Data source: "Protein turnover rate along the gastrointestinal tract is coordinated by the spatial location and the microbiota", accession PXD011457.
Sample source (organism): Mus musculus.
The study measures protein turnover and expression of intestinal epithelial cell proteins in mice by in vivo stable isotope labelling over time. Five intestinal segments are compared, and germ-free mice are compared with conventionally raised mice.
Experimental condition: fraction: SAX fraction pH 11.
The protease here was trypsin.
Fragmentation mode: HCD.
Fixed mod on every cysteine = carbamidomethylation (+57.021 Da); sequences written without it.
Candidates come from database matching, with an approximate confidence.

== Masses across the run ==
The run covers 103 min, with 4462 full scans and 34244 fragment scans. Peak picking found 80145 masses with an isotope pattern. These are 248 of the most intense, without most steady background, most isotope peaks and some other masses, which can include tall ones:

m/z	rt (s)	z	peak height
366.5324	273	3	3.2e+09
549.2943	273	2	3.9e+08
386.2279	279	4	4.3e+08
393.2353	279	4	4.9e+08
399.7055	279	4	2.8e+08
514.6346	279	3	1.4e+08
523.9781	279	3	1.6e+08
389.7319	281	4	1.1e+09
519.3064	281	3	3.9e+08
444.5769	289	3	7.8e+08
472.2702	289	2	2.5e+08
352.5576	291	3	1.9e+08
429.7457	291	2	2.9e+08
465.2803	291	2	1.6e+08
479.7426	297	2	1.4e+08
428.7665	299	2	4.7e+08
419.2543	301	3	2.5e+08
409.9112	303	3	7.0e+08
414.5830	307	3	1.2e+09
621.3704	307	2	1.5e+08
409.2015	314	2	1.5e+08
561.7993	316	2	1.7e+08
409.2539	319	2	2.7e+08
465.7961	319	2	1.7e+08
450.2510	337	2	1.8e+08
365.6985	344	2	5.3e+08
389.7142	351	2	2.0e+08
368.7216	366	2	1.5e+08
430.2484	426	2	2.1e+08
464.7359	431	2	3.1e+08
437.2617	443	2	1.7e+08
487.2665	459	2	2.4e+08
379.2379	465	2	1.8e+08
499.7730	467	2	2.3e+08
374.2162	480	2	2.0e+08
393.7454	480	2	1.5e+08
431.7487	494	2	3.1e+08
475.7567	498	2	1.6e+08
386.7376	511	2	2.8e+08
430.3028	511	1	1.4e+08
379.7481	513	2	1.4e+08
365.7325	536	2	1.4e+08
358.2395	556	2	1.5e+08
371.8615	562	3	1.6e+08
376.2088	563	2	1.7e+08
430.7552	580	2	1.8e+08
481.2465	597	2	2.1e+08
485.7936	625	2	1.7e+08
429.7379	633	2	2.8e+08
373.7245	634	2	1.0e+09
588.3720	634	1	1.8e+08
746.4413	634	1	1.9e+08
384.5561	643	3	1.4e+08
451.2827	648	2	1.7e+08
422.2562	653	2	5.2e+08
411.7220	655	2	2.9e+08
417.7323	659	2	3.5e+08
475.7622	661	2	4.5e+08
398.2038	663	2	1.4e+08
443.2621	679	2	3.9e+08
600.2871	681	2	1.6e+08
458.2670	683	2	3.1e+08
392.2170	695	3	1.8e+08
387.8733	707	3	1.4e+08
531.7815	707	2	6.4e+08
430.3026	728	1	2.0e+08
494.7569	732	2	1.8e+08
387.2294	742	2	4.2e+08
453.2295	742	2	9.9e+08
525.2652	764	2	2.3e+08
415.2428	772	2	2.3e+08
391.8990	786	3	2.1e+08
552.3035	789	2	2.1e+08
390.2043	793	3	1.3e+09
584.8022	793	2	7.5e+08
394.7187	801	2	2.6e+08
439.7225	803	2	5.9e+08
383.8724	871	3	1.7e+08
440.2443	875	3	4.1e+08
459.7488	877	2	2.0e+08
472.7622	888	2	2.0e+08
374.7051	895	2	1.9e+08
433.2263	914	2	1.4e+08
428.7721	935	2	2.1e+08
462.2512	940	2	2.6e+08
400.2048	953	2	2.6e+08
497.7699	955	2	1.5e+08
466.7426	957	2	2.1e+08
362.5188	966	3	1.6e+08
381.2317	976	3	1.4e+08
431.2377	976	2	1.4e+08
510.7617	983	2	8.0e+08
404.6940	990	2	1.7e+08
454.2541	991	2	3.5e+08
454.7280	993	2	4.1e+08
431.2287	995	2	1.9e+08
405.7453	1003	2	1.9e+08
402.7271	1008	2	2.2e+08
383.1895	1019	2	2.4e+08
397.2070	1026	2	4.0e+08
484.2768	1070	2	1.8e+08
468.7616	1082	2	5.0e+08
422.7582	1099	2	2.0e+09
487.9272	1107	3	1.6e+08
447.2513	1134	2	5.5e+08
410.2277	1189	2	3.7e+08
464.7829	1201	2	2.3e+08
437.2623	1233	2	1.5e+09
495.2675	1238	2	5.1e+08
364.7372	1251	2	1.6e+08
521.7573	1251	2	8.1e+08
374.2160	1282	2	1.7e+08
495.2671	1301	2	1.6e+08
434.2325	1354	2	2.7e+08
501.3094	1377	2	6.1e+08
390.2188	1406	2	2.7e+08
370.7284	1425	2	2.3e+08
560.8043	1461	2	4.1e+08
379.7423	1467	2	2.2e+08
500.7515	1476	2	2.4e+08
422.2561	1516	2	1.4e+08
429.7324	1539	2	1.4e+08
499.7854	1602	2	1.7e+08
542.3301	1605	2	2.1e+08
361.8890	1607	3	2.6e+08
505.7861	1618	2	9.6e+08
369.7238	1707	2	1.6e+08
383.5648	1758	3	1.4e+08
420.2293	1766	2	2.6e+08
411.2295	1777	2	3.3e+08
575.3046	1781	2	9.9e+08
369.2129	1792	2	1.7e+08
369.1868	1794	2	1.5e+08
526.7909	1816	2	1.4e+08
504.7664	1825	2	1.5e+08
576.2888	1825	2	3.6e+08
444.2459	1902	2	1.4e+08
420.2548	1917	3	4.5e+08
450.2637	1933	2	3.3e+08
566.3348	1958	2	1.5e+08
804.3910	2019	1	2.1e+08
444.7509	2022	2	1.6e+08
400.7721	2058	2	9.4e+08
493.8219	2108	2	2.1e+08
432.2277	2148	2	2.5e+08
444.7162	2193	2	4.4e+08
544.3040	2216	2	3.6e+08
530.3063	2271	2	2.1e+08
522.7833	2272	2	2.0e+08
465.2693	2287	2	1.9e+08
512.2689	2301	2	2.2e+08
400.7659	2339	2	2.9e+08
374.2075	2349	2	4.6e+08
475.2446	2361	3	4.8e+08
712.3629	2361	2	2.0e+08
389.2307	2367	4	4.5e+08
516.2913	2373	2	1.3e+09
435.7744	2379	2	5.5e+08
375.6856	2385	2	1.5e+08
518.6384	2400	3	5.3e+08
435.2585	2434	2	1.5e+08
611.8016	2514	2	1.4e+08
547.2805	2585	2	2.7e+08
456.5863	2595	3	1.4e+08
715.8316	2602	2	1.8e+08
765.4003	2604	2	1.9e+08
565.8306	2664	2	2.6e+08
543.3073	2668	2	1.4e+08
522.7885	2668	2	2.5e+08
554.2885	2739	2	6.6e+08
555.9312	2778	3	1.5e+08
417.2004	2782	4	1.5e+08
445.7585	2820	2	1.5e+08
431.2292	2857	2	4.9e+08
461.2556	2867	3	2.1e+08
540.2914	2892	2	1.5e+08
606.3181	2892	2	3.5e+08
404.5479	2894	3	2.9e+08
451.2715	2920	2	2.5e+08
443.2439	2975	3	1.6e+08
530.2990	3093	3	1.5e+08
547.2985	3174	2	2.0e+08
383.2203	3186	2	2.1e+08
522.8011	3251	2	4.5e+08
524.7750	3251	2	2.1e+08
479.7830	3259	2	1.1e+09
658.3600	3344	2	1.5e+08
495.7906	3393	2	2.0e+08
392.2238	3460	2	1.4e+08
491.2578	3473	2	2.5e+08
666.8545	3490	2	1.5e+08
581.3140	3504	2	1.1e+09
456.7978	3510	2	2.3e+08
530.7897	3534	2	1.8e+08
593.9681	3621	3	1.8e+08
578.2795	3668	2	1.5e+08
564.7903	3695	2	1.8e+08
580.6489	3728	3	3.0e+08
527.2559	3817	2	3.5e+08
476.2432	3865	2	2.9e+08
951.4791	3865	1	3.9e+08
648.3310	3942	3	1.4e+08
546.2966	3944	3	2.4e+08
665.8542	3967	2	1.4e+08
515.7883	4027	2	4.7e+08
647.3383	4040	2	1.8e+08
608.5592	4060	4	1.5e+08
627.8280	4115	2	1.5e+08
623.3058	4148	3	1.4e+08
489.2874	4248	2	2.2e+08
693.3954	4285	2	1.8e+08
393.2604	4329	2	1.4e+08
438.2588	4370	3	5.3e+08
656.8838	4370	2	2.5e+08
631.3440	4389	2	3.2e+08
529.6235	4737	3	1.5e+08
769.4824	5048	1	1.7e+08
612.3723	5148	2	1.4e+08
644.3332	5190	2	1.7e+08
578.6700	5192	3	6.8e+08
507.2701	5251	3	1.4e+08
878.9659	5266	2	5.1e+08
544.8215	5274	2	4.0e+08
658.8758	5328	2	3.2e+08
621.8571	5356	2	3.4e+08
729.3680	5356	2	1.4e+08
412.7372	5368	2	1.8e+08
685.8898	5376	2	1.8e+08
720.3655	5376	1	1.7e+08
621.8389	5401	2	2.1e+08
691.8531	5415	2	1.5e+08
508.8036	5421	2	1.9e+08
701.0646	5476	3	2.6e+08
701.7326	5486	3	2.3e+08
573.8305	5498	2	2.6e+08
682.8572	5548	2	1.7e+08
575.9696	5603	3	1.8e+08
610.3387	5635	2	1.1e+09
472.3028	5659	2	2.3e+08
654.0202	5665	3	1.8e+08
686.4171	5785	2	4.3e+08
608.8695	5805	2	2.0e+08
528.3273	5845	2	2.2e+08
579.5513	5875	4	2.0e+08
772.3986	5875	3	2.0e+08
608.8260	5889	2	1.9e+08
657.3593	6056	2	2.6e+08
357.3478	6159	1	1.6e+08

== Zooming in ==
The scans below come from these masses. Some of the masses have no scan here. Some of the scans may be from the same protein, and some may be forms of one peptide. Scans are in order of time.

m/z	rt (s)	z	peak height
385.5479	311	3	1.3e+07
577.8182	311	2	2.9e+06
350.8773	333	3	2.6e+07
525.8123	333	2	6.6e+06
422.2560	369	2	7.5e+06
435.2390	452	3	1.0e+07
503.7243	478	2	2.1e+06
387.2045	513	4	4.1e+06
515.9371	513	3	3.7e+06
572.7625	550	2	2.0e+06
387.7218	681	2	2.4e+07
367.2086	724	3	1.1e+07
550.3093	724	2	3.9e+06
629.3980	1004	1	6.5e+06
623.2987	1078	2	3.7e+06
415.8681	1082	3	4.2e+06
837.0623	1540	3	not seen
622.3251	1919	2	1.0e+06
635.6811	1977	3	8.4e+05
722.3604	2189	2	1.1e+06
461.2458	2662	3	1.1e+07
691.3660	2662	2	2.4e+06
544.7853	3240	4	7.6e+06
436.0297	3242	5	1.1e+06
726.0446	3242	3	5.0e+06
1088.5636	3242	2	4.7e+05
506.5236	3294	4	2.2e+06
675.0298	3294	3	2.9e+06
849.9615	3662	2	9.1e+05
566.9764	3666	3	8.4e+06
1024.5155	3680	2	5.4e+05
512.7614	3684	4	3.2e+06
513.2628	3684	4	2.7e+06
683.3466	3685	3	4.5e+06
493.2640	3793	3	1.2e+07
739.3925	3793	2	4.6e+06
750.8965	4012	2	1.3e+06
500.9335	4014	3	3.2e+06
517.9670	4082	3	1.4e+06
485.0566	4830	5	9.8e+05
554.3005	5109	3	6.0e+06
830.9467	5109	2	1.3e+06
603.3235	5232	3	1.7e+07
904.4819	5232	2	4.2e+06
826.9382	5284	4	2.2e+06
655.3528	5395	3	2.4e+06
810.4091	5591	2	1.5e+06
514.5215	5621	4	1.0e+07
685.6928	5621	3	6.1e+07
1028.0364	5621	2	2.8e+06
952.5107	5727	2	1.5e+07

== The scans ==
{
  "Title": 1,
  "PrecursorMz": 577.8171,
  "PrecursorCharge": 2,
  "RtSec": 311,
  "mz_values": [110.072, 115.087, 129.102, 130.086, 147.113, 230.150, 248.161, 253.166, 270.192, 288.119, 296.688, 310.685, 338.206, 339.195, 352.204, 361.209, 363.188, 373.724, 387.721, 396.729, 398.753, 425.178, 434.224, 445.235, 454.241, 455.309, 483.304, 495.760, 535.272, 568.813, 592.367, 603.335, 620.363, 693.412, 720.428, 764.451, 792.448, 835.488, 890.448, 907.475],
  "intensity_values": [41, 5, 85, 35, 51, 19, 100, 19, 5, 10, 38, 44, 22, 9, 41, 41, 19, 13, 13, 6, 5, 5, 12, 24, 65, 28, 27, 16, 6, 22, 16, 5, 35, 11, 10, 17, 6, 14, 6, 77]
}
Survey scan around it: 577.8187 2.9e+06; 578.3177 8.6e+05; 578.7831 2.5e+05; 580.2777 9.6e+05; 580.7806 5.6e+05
Peaks accounted for:
mz,ion
147.11,y1 +K
248.16,y2 +T
363.19,y3 +D
434.22,y4 +A
535.27,y5 +T
270.19,b2 +IR
483.30,b5 +GGV
620.36,b6 +H
310.69,b6++
361.21,b7++ +T
792.45,b8 +A
396.73,b8++
907.48,b9 +D
454.24,b9++
129.10,y1-H2O
130.09,y1-NH3
230.15,y2-H2O
253.17,b2-NH3
603.34,b6-NH3
352.20,b7-H2O++
387.72,b8-H2O++
890.45,b9-NH3
445.24,b9-H2O++
495.76,b10-H2O++
455.31,a5
592.37,a6
764.45,a8
568.81,prec-H2O++
288.12,internal TAD
425.18,internal HTAD
110.07,imm H
Best hit: IRGGVHTADTK
Assignment confidence: confident

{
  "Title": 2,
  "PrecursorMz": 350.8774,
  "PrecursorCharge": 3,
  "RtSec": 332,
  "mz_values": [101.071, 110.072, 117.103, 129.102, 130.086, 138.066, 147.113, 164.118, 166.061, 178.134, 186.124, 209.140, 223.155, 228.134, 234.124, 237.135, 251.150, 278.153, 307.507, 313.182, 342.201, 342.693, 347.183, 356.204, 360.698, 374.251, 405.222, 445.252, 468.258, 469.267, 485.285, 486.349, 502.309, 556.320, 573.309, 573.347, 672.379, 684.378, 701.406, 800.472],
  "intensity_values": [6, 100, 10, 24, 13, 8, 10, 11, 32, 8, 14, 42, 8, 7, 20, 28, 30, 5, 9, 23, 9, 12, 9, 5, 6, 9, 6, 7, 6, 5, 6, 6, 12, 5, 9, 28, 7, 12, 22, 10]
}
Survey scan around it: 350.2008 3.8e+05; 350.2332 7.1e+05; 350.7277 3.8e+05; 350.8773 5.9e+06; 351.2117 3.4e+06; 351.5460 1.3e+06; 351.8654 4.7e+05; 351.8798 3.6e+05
Peaks accounted for:
mz,ion
147.11,y1 +K
374.25,y3 +RA
502.31,y4 +Q
573.35,y5 +A
701.41,y6 +Q
800.47,y7 +V
469.27,y8++ +H
313.18,y8+++
251.15,b2 +IH
129.10,y1-H2O
130.09,y1-NH3
485.29,y4-NH3
556.32,y5-NH3
684.38,y6-NH3
342.69,y6-NH3++
223.16,a2
209.14,internal HV-CO
228.13,internal VQ
237.14,internal HV
356.20,internal AQR
101.07,imm Q
110.07,imm H
Best hit: IHVQAQRAK
Assignment confidence: confident

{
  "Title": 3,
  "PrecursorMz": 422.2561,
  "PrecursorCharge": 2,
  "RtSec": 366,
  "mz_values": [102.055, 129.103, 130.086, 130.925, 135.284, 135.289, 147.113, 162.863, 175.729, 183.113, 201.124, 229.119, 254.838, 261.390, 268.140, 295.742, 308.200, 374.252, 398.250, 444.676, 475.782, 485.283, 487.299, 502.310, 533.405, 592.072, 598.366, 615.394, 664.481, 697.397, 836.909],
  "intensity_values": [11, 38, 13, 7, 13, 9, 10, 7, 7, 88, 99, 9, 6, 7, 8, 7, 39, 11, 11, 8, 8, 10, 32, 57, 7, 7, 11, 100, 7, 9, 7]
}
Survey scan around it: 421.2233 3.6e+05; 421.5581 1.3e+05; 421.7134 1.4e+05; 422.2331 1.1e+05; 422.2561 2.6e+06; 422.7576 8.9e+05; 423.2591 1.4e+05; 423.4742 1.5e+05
Peaks accounted for:
mz,ion
147.11,y1 +K
374.25,y3 +RA
502.31,y4 +Q
615.39,y5 +L
308.20,y5++
229.12,b2 +EV
697.40,b6
129.10,y1-H2O
130.09,y1-NH3
485.28,y4-NH3
598.37,y5-NH3
102.06,a1
201.12,a2
398.25,internal LQR
Best hit: EVLQRAK
Assignment confidence: leaning

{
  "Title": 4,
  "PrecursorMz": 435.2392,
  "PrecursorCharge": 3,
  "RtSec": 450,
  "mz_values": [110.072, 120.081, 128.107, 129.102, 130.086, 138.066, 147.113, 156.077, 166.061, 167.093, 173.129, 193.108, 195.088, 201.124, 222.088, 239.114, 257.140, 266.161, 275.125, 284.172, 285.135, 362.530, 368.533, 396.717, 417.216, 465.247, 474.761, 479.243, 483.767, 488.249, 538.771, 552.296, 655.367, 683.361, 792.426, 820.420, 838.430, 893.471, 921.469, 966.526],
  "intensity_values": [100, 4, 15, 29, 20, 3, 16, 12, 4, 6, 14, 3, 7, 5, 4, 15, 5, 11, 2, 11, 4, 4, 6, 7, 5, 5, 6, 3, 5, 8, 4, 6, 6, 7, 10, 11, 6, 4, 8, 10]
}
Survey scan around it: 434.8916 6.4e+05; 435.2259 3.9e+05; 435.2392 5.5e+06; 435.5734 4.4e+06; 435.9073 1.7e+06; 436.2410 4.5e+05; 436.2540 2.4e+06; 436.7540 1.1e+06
Peaks accounted for:
mz,ion
147.11,y1 +K
284.17,y2 +H
966.53,y7
483.77,y7++
552.30,y8++ +H
368.53,y8+++
201.12,b2 +VT
129.10,y1-H2O
130.09,y1-NH3
266.16,y2-H2O
474.76,y7-H2O++
173.13,a2
239.11,internal TH
257.14,internal HF-CO
275.13,internal HH
285.14,internal HF
110.07,imm H
120.08,imm F
Best hit: VTHFERLHHK
Assignment confidence: fairly confident

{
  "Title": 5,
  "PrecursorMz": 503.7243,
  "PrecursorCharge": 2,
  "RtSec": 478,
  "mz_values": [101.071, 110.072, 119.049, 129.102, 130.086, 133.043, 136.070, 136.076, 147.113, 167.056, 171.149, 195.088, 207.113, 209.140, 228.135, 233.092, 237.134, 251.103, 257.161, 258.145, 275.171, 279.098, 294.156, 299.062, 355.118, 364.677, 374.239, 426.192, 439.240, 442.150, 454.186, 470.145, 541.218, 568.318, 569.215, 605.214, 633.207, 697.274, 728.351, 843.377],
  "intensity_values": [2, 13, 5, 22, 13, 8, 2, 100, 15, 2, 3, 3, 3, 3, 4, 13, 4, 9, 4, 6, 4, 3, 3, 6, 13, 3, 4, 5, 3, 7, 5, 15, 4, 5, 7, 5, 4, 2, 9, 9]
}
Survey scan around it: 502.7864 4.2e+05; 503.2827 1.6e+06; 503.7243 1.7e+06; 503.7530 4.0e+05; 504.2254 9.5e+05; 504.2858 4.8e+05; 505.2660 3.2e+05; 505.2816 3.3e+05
Peaks accounted for:
mz,ion
147.11,y1 +K
275.17,y2 +Q
374.24,y3 +V
568.32,y5 +GH
728.35,y6 +C
364.68,y6++
843.38,y7 +D
279.10,b2 +YD
633.21,b5 +CGH
129.10,y1-H2O
130.09,y1-NH3
257.16,y2-H2O
258.15,y2-NH3
251.10,a2
605.21,a5
195.09,internal GH
209.14,internal HV-CO
228.14,internal VQ
237.13,internal HV
294.16,internal GHV
355.12,internal CGH
454.19,internal CGHV
470.15,internal DCGH
101.07,imm Q
110.07,imm H
133.04,imm C(cam)
136.08,imm Y
Best hit: YDCGHVQK
Assignment confidence: confident

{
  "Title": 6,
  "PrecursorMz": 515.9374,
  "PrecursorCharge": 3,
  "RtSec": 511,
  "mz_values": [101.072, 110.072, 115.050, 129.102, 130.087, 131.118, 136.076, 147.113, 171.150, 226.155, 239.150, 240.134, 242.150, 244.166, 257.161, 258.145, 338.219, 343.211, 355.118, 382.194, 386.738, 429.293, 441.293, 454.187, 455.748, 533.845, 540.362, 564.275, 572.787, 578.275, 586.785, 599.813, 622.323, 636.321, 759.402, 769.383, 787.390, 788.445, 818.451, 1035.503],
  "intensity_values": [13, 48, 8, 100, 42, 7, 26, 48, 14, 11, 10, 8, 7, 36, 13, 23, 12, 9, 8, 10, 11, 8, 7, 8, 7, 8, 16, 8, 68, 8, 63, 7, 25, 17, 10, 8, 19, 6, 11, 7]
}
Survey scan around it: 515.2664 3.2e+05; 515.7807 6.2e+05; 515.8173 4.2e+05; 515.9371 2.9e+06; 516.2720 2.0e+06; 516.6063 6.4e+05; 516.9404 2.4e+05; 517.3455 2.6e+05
Peaks accounted for:
mz,ion
147.11,y1 +K
540.36,b5
818.45,b7 +YD
1035.50,b9 +CG
586.79,b10++ +H
636.32,b11++ +V
129.10,y1-H2O
130.09,y1-NH3
257.16,y2-H2O
258.15,y2-NH3
338.22,b3-NH3
343.21,b6-H2O++
578.28,b10-NH3++
171.15,a2
355.12,internal CGH
441.29,internal VRGK
454.19,internal CGHV
101.07,imm Q
110.07,imm H
136.08,imm Y
Best hit: VVRGKYDCGHVQK
Assignment confidence: confident

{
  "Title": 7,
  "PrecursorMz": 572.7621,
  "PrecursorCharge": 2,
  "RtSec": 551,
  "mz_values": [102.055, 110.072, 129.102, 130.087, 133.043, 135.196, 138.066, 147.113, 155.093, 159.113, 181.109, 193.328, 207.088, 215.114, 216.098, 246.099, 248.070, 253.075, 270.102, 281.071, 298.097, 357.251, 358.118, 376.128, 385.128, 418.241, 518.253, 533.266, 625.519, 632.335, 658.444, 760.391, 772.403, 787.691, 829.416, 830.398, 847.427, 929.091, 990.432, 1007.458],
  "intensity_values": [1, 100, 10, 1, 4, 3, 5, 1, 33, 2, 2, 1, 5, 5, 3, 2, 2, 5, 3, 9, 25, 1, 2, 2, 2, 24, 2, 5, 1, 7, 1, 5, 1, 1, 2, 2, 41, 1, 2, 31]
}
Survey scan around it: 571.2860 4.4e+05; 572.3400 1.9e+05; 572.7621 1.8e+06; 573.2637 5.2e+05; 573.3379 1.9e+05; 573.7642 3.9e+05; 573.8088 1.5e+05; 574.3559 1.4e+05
Peaks accounted for: none
Best hit: none found

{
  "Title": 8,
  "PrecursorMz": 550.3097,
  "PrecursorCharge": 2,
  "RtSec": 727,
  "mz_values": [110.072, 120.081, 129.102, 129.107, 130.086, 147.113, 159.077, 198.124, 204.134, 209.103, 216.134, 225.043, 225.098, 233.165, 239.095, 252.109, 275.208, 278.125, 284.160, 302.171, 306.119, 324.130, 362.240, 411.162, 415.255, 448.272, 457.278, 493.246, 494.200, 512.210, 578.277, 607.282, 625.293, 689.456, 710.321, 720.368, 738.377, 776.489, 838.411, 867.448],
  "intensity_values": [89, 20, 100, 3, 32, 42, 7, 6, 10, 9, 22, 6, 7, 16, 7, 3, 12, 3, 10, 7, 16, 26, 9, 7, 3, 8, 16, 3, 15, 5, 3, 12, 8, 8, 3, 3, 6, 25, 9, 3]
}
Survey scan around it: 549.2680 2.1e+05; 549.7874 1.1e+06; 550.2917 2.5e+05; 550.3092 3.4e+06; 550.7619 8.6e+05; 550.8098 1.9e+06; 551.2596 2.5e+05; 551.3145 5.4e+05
Peaks accounted for:
mz,ion
147.11,y1 +K
275.21,y2 +K
362.24,y3 +S
689.46,y6 +TLL
776.49,y7 +S
457.28,y8++ +H
324.13,b3 +DAH
411.16,b4 +S
512.21,b5 +T
625.29,b6 +L
738.38,b7 +L
129.10,y1-H2O
130.09,y1-NH3
448.27,y8-H2O++
306.12,b3-H2O
494.20,b5-H2O
607.28,b6-H2O
720.37,b7-H2O
159.08,a2
198.12,internal SK-H2O
209.10,internal AH
216.13,internal SK
225.10,internal HS
284.16,internal STL-H2O
302.17,internal STL
415.26,internal STLL
110.07,imm H
Best hit: DAHSTLLSKK
Assignment confidence: confident

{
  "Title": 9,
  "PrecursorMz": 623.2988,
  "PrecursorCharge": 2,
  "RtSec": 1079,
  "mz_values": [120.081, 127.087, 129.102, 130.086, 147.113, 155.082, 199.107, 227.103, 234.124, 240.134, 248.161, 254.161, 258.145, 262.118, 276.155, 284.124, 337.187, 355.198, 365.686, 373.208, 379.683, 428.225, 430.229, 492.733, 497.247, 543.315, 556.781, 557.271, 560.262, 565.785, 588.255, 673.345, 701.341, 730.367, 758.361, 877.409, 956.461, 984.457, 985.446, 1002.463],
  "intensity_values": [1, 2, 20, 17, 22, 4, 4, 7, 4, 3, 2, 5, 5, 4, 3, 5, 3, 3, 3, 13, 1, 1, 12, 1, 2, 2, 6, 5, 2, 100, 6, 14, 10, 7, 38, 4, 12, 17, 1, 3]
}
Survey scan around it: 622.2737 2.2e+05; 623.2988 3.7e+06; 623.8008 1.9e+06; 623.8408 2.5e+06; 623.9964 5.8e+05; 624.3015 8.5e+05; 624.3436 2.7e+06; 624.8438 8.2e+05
Peaks accounted for:
mz,ion
147.11,y1 +K
276.16,y2 +E
373.21,y3 +P
430.23,y4 +G
543.32,y5 +L
877.41,y8 +SSC
565.79,y10++ +PR
129.10,y1-H2O
130.09,y1-NH3
258.15,y2-H2O
355.20,y3-H2O
556.78,y10-H2O++
557.27,y10-NH3++
127.09,internal GP-CO
155.08,internal GP
199.11,internal PE-CO
227.10,internal PE
254.16,internal PR
284.12,internal GPE
428.23,internal PRSS
588.26,internal PRSSC
701.34,internal PRSSCL
Best hit: DPRSSCLGPEK
Assignment confidence: confident

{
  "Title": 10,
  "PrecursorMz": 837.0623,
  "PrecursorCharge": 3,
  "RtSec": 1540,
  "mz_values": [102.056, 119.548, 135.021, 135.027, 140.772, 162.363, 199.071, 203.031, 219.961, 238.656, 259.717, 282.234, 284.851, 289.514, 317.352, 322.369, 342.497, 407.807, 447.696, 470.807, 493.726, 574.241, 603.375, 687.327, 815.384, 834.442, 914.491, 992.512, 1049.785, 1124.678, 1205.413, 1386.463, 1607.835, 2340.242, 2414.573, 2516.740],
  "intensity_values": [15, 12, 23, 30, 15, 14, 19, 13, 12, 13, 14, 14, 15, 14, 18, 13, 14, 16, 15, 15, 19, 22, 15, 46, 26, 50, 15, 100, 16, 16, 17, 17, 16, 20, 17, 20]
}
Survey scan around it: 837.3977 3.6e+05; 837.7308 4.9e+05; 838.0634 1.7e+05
Peaks accounted for:
mz,ion
834.44,y7
992.51,y9 +SA
574.24,b4
687.33,b5 +I
815.38,b6 +Q
493.73,b8++ +NG
102.06,imm E
Best hit: RCQEIQNGSESEVSASQRTQSK
Assignment confidence: fairly confident

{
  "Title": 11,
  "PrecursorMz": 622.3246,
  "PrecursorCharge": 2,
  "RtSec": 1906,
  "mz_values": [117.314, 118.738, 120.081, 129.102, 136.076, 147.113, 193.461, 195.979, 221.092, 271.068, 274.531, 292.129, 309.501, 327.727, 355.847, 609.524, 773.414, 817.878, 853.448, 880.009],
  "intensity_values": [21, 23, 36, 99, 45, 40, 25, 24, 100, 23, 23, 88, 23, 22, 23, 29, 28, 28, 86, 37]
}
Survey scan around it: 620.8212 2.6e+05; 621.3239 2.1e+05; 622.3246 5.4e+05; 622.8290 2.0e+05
Peaks accounted for:
mz,ion
147.11,y1 +K
853.45,y7
221.09,b2 +YG
292.13,b3 +A
129.10,y1-H2O
120.08,imm F
136.08,imm Y
Best hit: YGAVTFSRSQK
Assignment confidence: fairly confident

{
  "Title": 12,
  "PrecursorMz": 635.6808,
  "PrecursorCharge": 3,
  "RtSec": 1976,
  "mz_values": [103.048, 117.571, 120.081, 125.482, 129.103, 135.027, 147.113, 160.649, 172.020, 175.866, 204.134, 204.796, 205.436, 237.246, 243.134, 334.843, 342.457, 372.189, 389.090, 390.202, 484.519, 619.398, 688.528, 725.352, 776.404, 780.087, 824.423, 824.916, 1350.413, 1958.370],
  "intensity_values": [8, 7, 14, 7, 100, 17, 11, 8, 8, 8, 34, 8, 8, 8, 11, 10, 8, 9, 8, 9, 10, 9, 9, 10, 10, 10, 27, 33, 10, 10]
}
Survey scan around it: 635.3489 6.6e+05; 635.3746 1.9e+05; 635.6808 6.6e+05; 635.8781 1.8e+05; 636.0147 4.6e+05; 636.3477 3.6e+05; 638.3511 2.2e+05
Peaks accounted for:
mz,ion
147.11,y1 +K
204.13,y2 +G
824.42,y15++
129.10,b2++ +KK
120.08,imm F
Best hit: KKPVEQRDFIGVDSTGK as its M+1 isotope
Assignment confidence: fairly confident

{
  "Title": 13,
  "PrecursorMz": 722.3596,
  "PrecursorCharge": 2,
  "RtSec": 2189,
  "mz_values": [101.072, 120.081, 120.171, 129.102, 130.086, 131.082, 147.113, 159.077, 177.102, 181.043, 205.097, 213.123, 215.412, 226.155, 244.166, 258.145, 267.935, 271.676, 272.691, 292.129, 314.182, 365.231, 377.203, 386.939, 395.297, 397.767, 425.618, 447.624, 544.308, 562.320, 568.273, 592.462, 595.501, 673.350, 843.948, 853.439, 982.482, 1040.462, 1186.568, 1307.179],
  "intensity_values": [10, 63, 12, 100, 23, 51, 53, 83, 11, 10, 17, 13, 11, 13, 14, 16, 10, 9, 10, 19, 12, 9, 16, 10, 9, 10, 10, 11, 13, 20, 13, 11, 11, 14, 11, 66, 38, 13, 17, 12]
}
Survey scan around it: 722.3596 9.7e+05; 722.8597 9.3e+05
Peaks accounted for:
mz,ion
147.11,y1 +K
377.20,y3 +TE
562.32,y5 +GK
853.44,y7 +YQ
982.48,y8 +E
1186.57,y10 +GF
159.08,b2 +SA
258.15,b3 +V
129.10,y1-H2O
130.09,y1-NH3
544.31,y5-H2O
673.35,y6-NH3
131.08,a2
177.10,internal GF-CO
205.10,internal GF
292.13,internal YQ
314.18,internal QGK
101.07,imm Q
120.08,imm F
Best hit: SAVGFEYQGKTEK
Assignment confidence: confident

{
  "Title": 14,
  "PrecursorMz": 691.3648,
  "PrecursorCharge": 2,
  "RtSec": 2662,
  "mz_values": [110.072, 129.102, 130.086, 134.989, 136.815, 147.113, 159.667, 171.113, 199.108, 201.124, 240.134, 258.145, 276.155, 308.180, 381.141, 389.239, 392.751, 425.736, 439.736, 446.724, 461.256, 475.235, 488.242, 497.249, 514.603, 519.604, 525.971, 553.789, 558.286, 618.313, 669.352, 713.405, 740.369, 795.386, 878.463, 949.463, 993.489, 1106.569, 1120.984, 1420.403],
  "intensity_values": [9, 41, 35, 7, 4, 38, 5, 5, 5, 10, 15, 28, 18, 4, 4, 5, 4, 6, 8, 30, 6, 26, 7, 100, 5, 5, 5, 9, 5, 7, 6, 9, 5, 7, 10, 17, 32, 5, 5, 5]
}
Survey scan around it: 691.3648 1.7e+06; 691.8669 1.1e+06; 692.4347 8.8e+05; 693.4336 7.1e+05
Peaks accounted for:
mz,ion
147.11,y1 +K
276.16,y2 +E
389.24,y3 +I
199.11,b2 +TP
878.46,b7
439.74,b7++
993.49,b8 +D
497.25,b8++
1106.57,b9 +I
553.79,b9++
618.31,b10++ +E
129.10,y1-H2O
130.09,y1-NH3
258.15,y2-H2O
488.24,b8-H2O++
171.11,a2
110.07,imm H
Best hit: TPIRSWHDIEK
Assignment confidence: confident

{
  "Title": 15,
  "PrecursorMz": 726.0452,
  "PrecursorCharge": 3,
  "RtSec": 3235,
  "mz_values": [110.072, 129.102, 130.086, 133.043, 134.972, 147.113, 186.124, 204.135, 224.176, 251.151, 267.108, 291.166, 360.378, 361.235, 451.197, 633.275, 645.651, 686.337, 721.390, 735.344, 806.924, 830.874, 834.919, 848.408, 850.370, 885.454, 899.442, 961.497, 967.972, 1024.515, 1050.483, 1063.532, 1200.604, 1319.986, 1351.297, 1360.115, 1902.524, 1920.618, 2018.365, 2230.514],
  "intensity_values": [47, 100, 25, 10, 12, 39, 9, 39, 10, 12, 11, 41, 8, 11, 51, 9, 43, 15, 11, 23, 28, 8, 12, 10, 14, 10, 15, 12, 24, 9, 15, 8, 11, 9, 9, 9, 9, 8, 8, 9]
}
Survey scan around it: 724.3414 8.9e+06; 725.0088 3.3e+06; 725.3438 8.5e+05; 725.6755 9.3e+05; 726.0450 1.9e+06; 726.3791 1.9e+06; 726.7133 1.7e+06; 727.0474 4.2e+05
Peaks accounted for:
mz,ion
147.11,y1 +K
204.14,y2 +G
291.17,y3 +S
451.20,y4 +C
735.34,y7 +GNI
850.37,y8 +D
1050.48,y10 +TV
834.92,y15++
899.44,y16++ +E
967.97,y17++ +H
645.65,y17+++
1024.52,y18++ +L
721.39,b12++
806.92,b14++ +GN
129.10,y1-H2O
130.09,y1-NH3
186.12,y2-H2O
224.18,b2-H2O
361.24,b3-H2O
251.15,internal LH
267.11,internal HE
110.07,imm H
133.04,imm C(cam)
Best hit: KLHEYSRVITVDGNICSGK
Assignment confidence: confident

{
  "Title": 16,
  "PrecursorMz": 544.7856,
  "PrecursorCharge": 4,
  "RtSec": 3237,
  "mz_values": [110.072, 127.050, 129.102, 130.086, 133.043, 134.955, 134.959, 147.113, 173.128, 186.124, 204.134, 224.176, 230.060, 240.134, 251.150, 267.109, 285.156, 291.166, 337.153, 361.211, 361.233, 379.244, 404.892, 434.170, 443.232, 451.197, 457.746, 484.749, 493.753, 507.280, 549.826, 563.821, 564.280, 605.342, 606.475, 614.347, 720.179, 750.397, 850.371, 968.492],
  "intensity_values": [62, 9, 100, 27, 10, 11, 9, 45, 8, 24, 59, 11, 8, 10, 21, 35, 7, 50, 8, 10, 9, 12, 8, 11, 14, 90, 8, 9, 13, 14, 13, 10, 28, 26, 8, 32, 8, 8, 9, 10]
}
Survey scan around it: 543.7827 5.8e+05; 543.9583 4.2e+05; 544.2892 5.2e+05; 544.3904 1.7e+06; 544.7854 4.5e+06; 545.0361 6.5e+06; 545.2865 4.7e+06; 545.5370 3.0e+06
Same neutral mass as scan 15, at another charge and at about the same time. Recurring here: scan 15's y1, y2, y3, y4 and y8.
Peaks accounted for:
mz,ion
147.11,y1 +K
204.13,y2 +G
291.17,y3 +S
451.20,y4 +C
564.28,y5 +I
850.37,y8 +DGN
379.24,b3 +KLH
457.75,b7++
507.28,b8++ +V
563.82,b9++ +I
614.35,b10++ +T
129.10,y1-H2O
130.09,y1-NH3
186.12,y2-H2O
434.17,y4-NH3
224.18,b2-H2O
361.23,b3-H2O
605.34,b10-H2O++
251.15,internal LH
267.11,internal HE
285.16,internal GNI
110.07,imm H
133.04,imm C(cam)
Best hit: KLHEYSRVITVDGNICSGK
Assignment confidence: confident

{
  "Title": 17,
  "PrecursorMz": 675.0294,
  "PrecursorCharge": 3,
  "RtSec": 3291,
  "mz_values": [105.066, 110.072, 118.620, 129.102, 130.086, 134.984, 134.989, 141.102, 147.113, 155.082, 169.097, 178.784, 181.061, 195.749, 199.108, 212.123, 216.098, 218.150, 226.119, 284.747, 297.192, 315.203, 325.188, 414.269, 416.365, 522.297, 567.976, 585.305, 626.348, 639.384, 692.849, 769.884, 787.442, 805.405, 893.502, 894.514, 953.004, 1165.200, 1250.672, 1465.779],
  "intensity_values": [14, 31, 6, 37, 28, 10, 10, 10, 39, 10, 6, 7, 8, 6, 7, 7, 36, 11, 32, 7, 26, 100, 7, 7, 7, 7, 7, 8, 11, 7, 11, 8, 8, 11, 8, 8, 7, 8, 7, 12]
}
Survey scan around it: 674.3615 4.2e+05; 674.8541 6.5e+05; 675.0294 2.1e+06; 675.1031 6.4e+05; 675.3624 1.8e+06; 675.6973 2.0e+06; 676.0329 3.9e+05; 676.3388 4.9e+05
Peaks accounted for:
mz,ion
147.11,y1 +K
218.15,y2 +A
315.20,y3 +P
414.27,y4 +V
639.38,y7 +PGA
216.10,b2 +SQ
692.85,b12++
769.88,b14++ +PG
805.41,b15++ +A
129.10,y1-H2O
130.09,y1-NH3
297.19,y3-H2O
141.10,internal PA-CO
155.08,internal PG
169.10,internal PA
226.12,internal PGA
325.19,internal QVP
110.07,imm H
Best hit: SQATAHELRYQVPGAVPAK
Assignment confidence: fairly confident

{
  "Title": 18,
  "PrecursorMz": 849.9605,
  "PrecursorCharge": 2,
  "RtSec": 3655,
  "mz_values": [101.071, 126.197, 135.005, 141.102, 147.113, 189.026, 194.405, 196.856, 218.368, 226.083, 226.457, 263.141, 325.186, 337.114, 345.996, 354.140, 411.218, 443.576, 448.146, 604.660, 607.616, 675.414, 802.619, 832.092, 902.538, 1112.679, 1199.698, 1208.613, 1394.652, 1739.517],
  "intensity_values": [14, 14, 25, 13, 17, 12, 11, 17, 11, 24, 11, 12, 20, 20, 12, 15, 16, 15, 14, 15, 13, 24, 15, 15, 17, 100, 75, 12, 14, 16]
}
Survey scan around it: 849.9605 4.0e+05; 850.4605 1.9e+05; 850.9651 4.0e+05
Peaks accounted for:
mz,ion
147.11,y1 +K
675.41,y6
902.54,y8 +NI
1112.68,y10 +PI
1199.70,y11 +S
226.08,b2-H2O
354.14,b3-H2O
325.19,internal PIN
101.07,imm Q
Best hit: ENQQSPINIVTARTK
Assignment confidence: fairly confident

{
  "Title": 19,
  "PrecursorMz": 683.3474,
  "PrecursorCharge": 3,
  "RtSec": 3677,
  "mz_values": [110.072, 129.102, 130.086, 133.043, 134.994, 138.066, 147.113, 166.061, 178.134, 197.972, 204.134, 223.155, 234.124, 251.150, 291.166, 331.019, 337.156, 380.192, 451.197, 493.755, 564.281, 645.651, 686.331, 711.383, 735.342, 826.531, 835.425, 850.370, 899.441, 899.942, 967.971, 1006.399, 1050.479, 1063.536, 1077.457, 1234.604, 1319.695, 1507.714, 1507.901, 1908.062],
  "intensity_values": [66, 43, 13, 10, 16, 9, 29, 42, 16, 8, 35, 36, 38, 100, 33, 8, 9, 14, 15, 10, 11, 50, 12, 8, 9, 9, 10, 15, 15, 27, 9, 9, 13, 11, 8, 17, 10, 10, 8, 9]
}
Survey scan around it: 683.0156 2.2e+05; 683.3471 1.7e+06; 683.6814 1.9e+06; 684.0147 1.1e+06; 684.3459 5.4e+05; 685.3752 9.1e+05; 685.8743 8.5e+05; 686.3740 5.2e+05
Against scan 16, this peptide measures about 128.09 Da lighter. The peaks in common include scan 16's y1, y2, y3, y4, y5 and y8. Shifted by that mass: that scan's b3 to 251.15 (b2 here).
Peaks accounted for:
mz,ion
147.11,y1 +K
204.13,y2 +G
291.17,y3 +S
451.20,y4 +C
564.28,y5 +I
735.34,y7 +GN
850.37,y8 +D
1050.48,y10 +TV
899.44,y16++
967.97,y17++ +H
645.65,y17+++
251.15,b2 +LH
380.19,b3 +E
129.10,y1-H2O
130.09,y1-NH3
223.16,a2
110.07,imm H
133.04,imm C(cam)
899.94,y16++ M+1
Best hit: LHEYSRVITVDGNICSGK
Assignment confidence: confident

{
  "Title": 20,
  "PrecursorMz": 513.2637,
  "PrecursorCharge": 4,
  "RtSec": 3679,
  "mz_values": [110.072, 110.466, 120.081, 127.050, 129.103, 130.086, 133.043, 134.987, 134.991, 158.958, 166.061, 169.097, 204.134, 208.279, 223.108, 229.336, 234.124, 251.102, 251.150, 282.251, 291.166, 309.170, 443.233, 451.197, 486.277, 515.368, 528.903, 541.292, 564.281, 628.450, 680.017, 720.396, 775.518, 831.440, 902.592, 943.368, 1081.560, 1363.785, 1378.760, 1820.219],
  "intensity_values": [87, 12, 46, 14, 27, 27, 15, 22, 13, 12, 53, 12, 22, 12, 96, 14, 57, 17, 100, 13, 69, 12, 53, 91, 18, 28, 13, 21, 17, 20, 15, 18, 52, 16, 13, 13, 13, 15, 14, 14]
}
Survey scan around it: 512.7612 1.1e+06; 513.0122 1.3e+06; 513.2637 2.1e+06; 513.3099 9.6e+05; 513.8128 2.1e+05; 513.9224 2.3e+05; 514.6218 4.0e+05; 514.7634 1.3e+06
Peaks accounted for:
mz,ion
204.13,y2 +GK
291.17,y3 +S
451.20,y4 +C
564.28,y5 +I
251.15,b2 +LH
443.23,b7++
129.10,y1-H2O
130.09,y1-NH3
541.29,b9-H2O++
223.11,internal YS-CO
251.10,internal YS
110.07,imm H
133.04,imm C(cam)
Best hit: LHEYSRVITVDGNICSGK as its M+2 isotope
Assignment confidence: fairly confident

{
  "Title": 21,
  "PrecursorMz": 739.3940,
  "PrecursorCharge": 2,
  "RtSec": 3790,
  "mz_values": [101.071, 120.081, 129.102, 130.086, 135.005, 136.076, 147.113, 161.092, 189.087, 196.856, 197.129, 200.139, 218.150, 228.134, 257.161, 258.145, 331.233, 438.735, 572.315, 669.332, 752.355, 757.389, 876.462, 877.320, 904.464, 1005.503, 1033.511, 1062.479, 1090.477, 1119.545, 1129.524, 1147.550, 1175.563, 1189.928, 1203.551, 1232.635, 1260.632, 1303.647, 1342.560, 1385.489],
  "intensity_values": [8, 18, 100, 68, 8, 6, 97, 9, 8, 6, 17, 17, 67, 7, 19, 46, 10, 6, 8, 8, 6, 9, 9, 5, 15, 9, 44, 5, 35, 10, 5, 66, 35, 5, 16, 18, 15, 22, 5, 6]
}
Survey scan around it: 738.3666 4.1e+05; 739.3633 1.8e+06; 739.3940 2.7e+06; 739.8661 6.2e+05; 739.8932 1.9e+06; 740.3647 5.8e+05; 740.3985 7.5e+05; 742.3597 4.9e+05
Peaks accounted for:
mz,ion
147.11,y1 +K
218.15,y2 +A
331.23,y3 +L
189.09,b2 +TS
572.32,b5 +NIR
757.39,b7 +AN
904.46,b8 +F
1033.51,b9 +E
1147.55,b10 +N
1260.63,b11 +L
129.10,y1-H2O
130.09,y1-NH3
200.14,y2-H2O
161.09,a2
1232.64,a11
228.13,internal NI
120.08,imm F
Best hit: TSNIRANFENLAK
Assignment confidence: confident

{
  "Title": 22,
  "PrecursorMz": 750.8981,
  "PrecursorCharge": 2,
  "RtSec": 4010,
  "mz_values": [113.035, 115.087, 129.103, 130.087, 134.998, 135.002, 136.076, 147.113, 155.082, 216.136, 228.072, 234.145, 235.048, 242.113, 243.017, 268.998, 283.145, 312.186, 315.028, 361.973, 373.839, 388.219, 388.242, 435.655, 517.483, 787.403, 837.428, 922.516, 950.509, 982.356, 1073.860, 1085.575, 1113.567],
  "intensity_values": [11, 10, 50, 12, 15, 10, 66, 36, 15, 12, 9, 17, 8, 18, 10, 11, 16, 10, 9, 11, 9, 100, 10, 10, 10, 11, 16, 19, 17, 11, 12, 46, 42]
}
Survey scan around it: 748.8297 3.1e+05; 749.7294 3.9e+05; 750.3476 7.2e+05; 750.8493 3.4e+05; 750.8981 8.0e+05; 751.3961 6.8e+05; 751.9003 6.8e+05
Peaks accounted for:
mz,ion
147.11,y1 +K
234.15,y2 +S
388.22,y4 +PG
837.43,b6
950.51,b7 +I
1113.57,b8 +Y
129.10,y1-H2O
130.09,y1-NH3
216.14,y2-H2O
283.15,a2
922.52,a7
1085.58,a8
155.08,internal PG
242.11,internal PGS
136.08,imm Y
Best hit: YFIQREIYPGSK
Assignment confidence: fairly confident

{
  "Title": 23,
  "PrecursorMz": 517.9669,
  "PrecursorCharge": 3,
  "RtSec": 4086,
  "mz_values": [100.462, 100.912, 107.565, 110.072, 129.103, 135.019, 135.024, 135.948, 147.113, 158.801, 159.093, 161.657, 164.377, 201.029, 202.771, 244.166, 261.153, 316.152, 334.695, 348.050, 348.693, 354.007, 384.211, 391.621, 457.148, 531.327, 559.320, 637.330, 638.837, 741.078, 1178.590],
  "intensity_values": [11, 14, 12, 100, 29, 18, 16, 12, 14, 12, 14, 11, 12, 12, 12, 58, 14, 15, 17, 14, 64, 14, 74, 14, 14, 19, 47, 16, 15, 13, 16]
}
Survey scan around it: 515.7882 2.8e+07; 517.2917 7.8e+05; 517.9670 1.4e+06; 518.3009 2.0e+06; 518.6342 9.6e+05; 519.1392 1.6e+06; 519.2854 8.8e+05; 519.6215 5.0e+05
Peaks accounted for:
mz,ion
147.11,y1 +K
244.17,y2 +P
559.32,b5
348.69,b6++ +H
384.21,b7++ +A
129.10,y1-H2O
531.33,a5
316.15,internal TVD
110.07,imm H
Best hit: TRTSLHALTVDLPK
Assignment confidence: fairly confident

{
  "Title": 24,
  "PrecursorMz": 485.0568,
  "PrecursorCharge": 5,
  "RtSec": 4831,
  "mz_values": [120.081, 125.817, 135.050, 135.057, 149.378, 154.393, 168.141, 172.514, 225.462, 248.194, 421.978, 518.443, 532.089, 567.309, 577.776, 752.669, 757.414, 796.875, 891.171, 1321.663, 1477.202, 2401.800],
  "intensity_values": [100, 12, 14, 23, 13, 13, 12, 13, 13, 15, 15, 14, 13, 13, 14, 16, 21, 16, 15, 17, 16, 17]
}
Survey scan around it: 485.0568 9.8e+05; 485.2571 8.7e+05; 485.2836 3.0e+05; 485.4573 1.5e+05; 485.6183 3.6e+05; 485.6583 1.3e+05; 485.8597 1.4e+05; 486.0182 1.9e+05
Peaks accounted for: none
Best hit: no reliable match

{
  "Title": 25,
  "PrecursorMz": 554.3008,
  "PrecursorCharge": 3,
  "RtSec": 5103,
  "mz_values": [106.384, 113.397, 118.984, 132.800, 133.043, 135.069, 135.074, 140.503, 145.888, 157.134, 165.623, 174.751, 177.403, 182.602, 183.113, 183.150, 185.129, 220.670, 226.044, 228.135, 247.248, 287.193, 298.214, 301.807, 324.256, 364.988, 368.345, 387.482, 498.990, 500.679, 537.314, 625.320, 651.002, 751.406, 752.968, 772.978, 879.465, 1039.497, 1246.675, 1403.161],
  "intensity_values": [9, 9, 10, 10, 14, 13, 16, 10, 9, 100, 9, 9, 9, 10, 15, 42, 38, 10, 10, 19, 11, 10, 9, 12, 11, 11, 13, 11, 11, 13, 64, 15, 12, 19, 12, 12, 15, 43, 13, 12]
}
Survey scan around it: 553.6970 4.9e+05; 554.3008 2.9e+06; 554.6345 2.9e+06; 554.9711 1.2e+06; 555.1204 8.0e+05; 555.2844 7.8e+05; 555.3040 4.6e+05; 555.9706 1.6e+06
Peaks accounted for:
mz,ion
537.31,y4
751.41,y6 +VD
879.47,y7 +Q
1039.50,y8 +C
625.32,y10++ +PL
185.13,b2 +AI
298.21,b3 +L
157.13,a2
228.14,internal LN
133.04,imm C(cam)
Best hit: AILNPLCQVDYRAK
Assignment confidence: confident

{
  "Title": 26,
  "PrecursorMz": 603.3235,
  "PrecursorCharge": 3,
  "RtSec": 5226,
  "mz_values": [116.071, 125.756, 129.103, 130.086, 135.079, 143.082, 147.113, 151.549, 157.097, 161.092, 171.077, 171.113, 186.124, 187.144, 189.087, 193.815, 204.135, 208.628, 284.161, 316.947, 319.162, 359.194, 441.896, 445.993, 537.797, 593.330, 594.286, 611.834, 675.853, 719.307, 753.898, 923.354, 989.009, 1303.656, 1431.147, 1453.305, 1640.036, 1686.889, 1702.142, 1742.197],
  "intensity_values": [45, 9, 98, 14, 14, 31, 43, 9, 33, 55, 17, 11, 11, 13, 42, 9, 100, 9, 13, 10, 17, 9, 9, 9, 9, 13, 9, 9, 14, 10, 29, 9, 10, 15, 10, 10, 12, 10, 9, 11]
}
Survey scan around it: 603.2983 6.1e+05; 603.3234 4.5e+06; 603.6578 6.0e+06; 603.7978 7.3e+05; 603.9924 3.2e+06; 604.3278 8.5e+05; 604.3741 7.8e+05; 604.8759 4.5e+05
Peaks accounted for:
mz,ion
147.11,y1 +K
204.14,y2 +G
319.16,y3 +D
537.80,y10++
675.85,y12++ +EF
753.90,y14++ +GV
189.09,b2 +ST
359.19,b4 +IG
129.10,y1-H2O
130.09,y1-NH3
186.12,y2-H2O
171.08,b2-H2O
284.16,b3-H2O
161.09,a2
157.10,internal GV
171.11,internal IG
Best hit: STIGVEFATRSIQVDGK
Assignment confidence: confident

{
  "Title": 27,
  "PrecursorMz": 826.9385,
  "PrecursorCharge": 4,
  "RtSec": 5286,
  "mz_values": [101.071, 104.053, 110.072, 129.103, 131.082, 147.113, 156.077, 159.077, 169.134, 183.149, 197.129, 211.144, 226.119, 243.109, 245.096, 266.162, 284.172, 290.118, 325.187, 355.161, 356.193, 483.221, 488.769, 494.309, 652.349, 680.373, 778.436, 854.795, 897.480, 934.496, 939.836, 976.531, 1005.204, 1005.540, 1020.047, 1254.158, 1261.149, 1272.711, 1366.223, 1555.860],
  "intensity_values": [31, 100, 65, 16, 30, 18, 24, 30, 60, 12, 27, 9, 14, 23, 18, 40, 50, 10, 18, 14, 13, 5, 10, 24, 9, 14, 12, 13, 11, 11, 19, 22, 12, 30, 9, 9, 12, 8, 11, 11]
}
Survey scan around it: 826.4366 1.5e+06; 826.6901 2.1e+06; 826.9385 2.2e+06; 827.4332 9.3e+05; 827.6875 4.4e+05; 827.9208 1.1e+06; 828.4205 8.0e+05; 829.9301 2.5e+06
Peaks accounted for:
mz,ion
147.11,y1 +K
284.17,y2 +H
494.31,y4 +PI
778.44,y13++
939.84,y24+++
1005.20,y26+++ +PV
159.08,b2 +SA
290.12,b3 +M
129.10,y1-H2O
266.16,y2-H2O
131.08,a2
169.13,internal PV-CO
183.15,internal PI-CO
197.13,internal PV
211.14,internal PI
226.12,internal QP
325.19,internal PVQ
355.16,internal PQE
356.19,internal VQQ
483.22,internal QPQE
101.07,imm Q
104.05,imm M
110.07,imm H
1005.54,y26+++ M+1
Best hit: SAMPVQQARPAQPQEQPFVSSRFLQPIHK as its M+2 isotope
Assignment confidence: fairly confident

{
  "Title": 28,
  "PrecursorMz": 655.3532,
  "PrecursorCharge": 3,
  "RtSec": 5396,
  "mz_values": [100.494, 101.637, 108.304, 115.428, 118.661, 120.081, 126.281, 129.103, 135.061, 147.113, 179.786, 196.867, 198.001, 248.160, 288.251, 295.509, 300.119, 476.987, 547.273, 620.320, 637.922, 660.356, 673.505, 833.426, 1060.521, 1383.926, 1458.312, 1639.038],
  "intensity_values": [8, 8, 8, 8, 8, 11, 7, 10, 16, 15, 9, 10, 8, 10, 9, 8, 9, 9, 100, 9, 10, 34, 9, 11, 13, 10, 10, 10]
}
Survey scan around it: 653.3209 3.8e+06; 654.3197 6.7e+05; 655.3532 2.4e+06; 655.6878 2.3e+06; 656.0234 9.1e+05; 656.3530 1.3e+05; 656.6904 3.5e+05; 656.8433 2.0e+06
Peaks accounted for:
mz,ion
147.11,y1 +K
248.16,y2 +T
547.27,y5 +PSD
660.36,y6 +L
620.32,b5
833.43,b7 +VN
129.10,y1-H2O
1060.52,b10-H2O
300.12,internal PSD
120.08,imm F
Best hit: TRTFNVNTGSLLLPSDTK
Assignment confidence: fairly confident

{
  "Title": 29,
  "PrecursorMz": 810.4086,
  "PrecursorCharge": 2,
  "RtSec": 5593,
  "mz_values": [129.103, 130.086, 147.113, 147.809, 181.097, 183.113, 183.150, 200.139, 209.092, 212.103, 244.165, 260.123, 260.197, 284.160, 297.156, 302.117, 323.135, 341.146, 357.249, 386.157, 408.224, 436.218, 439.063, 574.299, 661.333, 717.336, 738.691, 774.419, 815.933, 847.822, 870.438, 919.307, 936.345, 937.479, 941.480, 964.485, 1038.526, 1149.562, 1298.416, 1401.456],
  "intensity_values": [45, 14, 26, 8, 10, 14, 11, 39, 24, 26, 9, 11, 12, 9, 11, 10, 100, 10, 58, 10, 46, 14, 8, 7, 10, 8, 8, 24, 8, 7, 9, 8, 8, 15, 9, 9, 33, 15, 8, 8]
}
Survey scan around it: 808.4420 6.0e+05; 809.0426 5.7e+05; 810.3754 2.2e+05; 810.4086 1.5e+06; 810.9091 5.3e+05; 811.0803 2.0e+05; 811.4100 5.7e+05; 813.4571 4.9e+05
Peaks accounted for:
mz,ion
147.11,y1 +K
260.20,y2 +I
357.25,y3 +P
574.30,y5 +GC
661.33,y6 +S
774.42,y7 +L
937.48,y8 +Y
1038.53,y9 +T
341.15,b3 +EPN
129.10,y1-H2O
130.09,y1-NH3
1149.56,y10-NH3
209.09,b2-H2O
323.14,b3-H2O
436.22,b4-H2O
941.48,b8-H2O
212.10,internal PN
Best hit: EPNIQTYLSGCPIK
Assignment confidence: confident

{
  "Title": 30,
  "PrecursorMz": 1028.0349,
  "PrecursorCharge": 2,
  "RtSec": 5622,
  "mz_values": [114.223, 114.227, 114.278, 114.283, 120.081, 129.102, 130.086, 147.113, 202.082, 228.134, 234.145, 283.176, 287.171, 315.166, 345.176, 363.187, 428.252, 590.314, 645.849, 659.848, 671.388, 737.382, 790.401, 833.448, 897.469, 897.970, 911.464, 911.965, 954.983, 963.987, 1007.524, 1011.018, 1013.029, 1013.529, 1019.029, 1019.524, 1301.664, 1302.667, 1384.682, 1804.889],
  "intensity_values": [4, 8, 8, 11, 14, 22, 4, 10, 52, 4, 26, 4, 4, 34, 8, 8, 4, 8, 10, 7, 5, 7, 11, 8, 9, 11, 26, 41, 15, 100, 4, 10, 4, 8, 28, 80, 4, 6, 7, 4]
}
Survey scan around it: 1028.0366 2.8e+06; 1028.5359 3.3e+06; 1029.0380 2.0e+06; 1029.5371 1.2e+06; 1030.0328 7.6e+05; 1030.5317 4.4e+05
Peaks accounted for:
mz,ion
147.11,y1 +K
234.15,y2 +S
363.19,y3 +E
590.31,y5 +NL
737.38,y6 +F
1384.68,y11
202.08,b2 +SN
315.17,b3 +L
428.25,b4 +L
671.39,b6 +SR
659.85,b11++
790.40,b13++ +FN
911.46,b15++ +LE
954.98,b16++ +S
129.10,y1-H2O
130.09,y1-NH3
345.18,y3-H2O
1301.66,b11-NH3
1804.89,b15-NH3
287.17,a3
1019.03,prec-H2O++
1019.52,prec-NH3++
228.13,internal NL
120.08,imm F
911.97,b15++ M+1
1302.67,b11-NH3 M+1
Best hit: SNLLSRFTRNEFNLESK
Assignment confidence: confident

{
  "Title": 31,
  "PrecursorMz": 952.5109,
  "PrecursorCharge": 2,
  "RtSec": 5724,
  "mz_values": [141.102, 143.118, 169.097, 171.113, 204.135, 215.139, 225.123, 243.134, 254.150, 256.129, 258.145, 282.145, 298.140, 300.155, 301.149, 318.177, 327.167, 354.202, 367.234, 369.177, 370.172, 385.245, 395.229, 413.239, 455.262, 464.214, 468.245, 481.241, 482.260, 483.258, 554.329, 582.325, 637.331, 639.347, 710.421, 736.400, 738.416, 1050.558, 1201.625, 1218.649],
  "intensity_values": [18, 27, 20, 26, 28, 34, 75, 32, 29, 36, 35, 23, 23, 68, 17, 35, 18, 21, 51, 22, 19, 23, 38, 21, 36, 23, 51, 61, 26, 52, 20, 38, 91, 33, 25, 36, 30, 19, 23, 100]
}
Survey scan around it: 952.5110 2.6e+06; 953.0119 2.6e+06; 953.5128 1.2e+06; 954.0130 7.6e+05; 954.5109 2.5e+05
Peaks accounted for:
mz,ion
204.14,y2 +GK
318.18,y3 +N
481.24,y4 +Y
637.33,y6 +GV
736.40,y7 +V
1050.56,y11
1218.65,y13 +PA
243.13,b2 +EL
300.16,b3 +G
413.24,b4 +L
301.15,y3-NH3
464.21,y4-NH3
1201.63,y13-NH3
225.12,b2-H2O
282.15,b3-H2O
395.23,b4-H2O
215.14,a2
385.25,a4
141.10,internal PA-CO
143.12,internal LG-CO
169.10,internal PA
171.11,internal LG
256.13,internal PAS
258.15,internal GLS
370.17,internal PASGG
483.26,internal PASGGL
Best hit: ELGLSSVPASGGLVGVYNGK
Assignment confidence: confident

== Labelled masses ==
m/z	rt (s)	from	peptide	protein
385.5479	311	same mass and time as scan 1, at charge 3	IRGGVHTADTK	RtcA
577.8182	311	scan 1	IRGGVHTADTK	RtcA
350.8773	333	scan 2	IHVQAQRAK	Slirp
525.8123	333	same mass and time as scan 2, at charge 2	IHVQAQRAK	Slirp
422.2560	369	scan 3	EVLQRAK (uncertain)	Acat2, if the peptide is right
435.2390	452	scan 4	VTHFERLHHK	Mdp1
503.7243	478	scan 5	YDCGHVQK	Mrps12
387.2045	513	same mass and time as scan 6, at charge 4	VVRGKYDCGHVQK	Mrps12
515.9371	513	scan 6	VVRGKYDCGHVQK	Mrps12
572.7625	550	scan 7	no label	-
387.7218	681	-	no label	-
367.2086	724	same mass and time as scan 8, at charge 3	DAHSTLLSKK	Nipsnap1
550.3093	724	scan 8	DAHSTLLSKK	Nipsnap1
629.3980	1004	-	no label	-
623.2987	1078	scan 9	DPRSSCLGPEK	Ca4
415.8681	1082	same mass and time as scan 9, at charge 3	DPRSSCLGPEK	Ca4
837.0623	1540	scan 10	RCQEIQNGSESEVSASQRTQSK	Sugt1
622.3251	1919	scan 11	YGAVTFSRSQK	Mug1
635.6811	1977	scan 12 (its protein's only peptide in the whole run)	KKPVEQRDFIGVDSTGK as its M+1 isotope	Eif2b3 (rests on one peptide)
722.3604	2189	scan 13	SAVGFEYQGKTEK	Cttn
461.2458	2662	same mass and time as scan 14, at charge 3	TPIRSWHDIEK	Sec23b (or a close relative)
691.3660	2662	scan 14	TPIRSWHDIEK	Sec23b (or a close relative)
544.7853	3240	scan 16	KLHEYSRVITVDGNICSGK	Ndufa10
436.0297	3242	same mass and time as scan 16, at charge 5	KLHEYSRVITVDGNICSGK	Ndufa10
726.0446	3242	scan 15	KLHEYSRVITVDGNICSGK	Ndufa10
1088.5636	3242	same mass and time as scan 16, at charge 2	KLHEYSRVITVDGNICSGK	Ndufa10
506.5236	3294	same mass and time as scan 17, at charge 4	SQATAHELRYQVPGAVPAK	Pld1
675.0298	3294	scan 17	SQATAHELRYQVPGAVPAK	Pld1
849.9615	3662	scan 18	ENQQSPINIVTARTK	Ca4
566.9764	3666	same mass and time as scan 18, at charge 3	ENQQSPINIVTARTK	Ca4
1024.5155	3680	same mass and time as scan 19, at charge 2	LHEYSRVITVDGNICSGK	Ndufa10
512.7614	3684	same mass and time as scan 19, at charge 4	LHEYSRVITVDGNICSGK	Ndufa10
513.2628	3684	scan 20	LHEYSRVITVDGNICSGK as its M+2 isotope	Ndufa10
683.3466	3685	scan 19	LHEYSRVITVDGNICSGK	Ndufa10
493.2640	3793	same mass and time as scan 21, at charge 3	TSNIRANFENLAK	Cttn
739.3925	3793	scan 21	TSNIRANFENLAK	Cttn
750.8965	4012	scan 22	YFIQREIYPGSK	Mdp1
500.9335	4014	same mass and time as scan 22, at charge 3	YFIQREIYPGSK	Mdp1
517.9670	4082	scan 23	TRTSLHALTVDLPK	Farp2
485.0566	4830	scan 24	no label	-
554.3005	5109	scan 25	AILNPLCQVDYRAK	Sec23b
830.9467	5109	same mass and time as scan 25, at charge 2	AILNPLCQVDYRAK	Sec23b
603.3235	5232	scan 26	STIGVEFATRSIQVDGK	Rab11b (or a close relative)
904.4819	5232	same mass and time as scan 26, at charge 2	STIGVEFATRSIQVDGK	Rab11b (or a close relative)
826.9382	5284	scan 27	SAMPVQQARPAQPQEQPFVSSRFLQPIHK as its M+2 isotope	Sec23b
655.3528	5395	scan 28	TRTFNVNTGSLLLPSDTK	Xrcc6
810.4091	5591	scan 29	EPNIQTYLSGCPIK	Pld1
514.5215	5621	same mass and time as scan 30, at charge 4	SNLLSRFTRNEFNLESK	Rab11b (or a close relative)
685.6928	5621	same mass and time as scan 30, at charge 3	SNLLSRFTRNEFNLESK	Rab11b (or a close relative)
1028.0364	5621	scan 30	SNLLSRFTRNEFNLESK	Rab11b (or a close relative)
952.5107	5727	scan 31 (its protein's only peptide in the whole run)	ELGLSSVPASGGLVGVYNGK	Pcyox1 (rests on one peptide)

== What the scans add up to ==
- Scans 4 and 22: 2 peptides of Magnesium-dependent phosphatase 1 (Mdp1, Q9D967). These scans cover residues 89-110 of its 164 residues.
- Scans 5 and 6: 2 peptides of Small ribosomal subunit protein uS12m (Mrps12, O35680). These scans cover residues 125-137 of its 139 residues.
- Scans 9 and 18: 2 peptides of Carbonic anhydrase 4 (Ca4, Q64444). These scans cover residues 30-40 and 47-61 of its 305 residues.
- Scans 13 and 21: 2 peptides of Src substrate cortactin (Cttn, Q60598). These scans cover residues 135-147 and 347-359 of its 546 residues.
- Scans 14, 25 and 27: 3 peptides of Protein transport protein Sec23B (Sec23b, Q9D662). These scans cover residues 68-81, 209-237 and 310-320 of its 767 residues. 1 of the peptides could also come from a close relative.
- Scans 15, 16, 19 and 20: 2 peptides of NADH dehydrogenase [ubiquinone] 1 alpha subcomplex subunit 10, mitochondrial (Ndufa10, Q99LC3). These scans cover residues 52-70 of its 355 residues.
- Scans 17 and 29: 2 peptides of Phospholipase D1 (Pld1, Q9Z280). These scans cover residues 69-82 and 723-741 of its 1074 residues.
- Scans 26 and 30: 2 peptides of Ras-related protein Rab-11B (Rab11b, P46638). These scans cover residues 25-58 of its 218 residues. Each could also come from a close relative.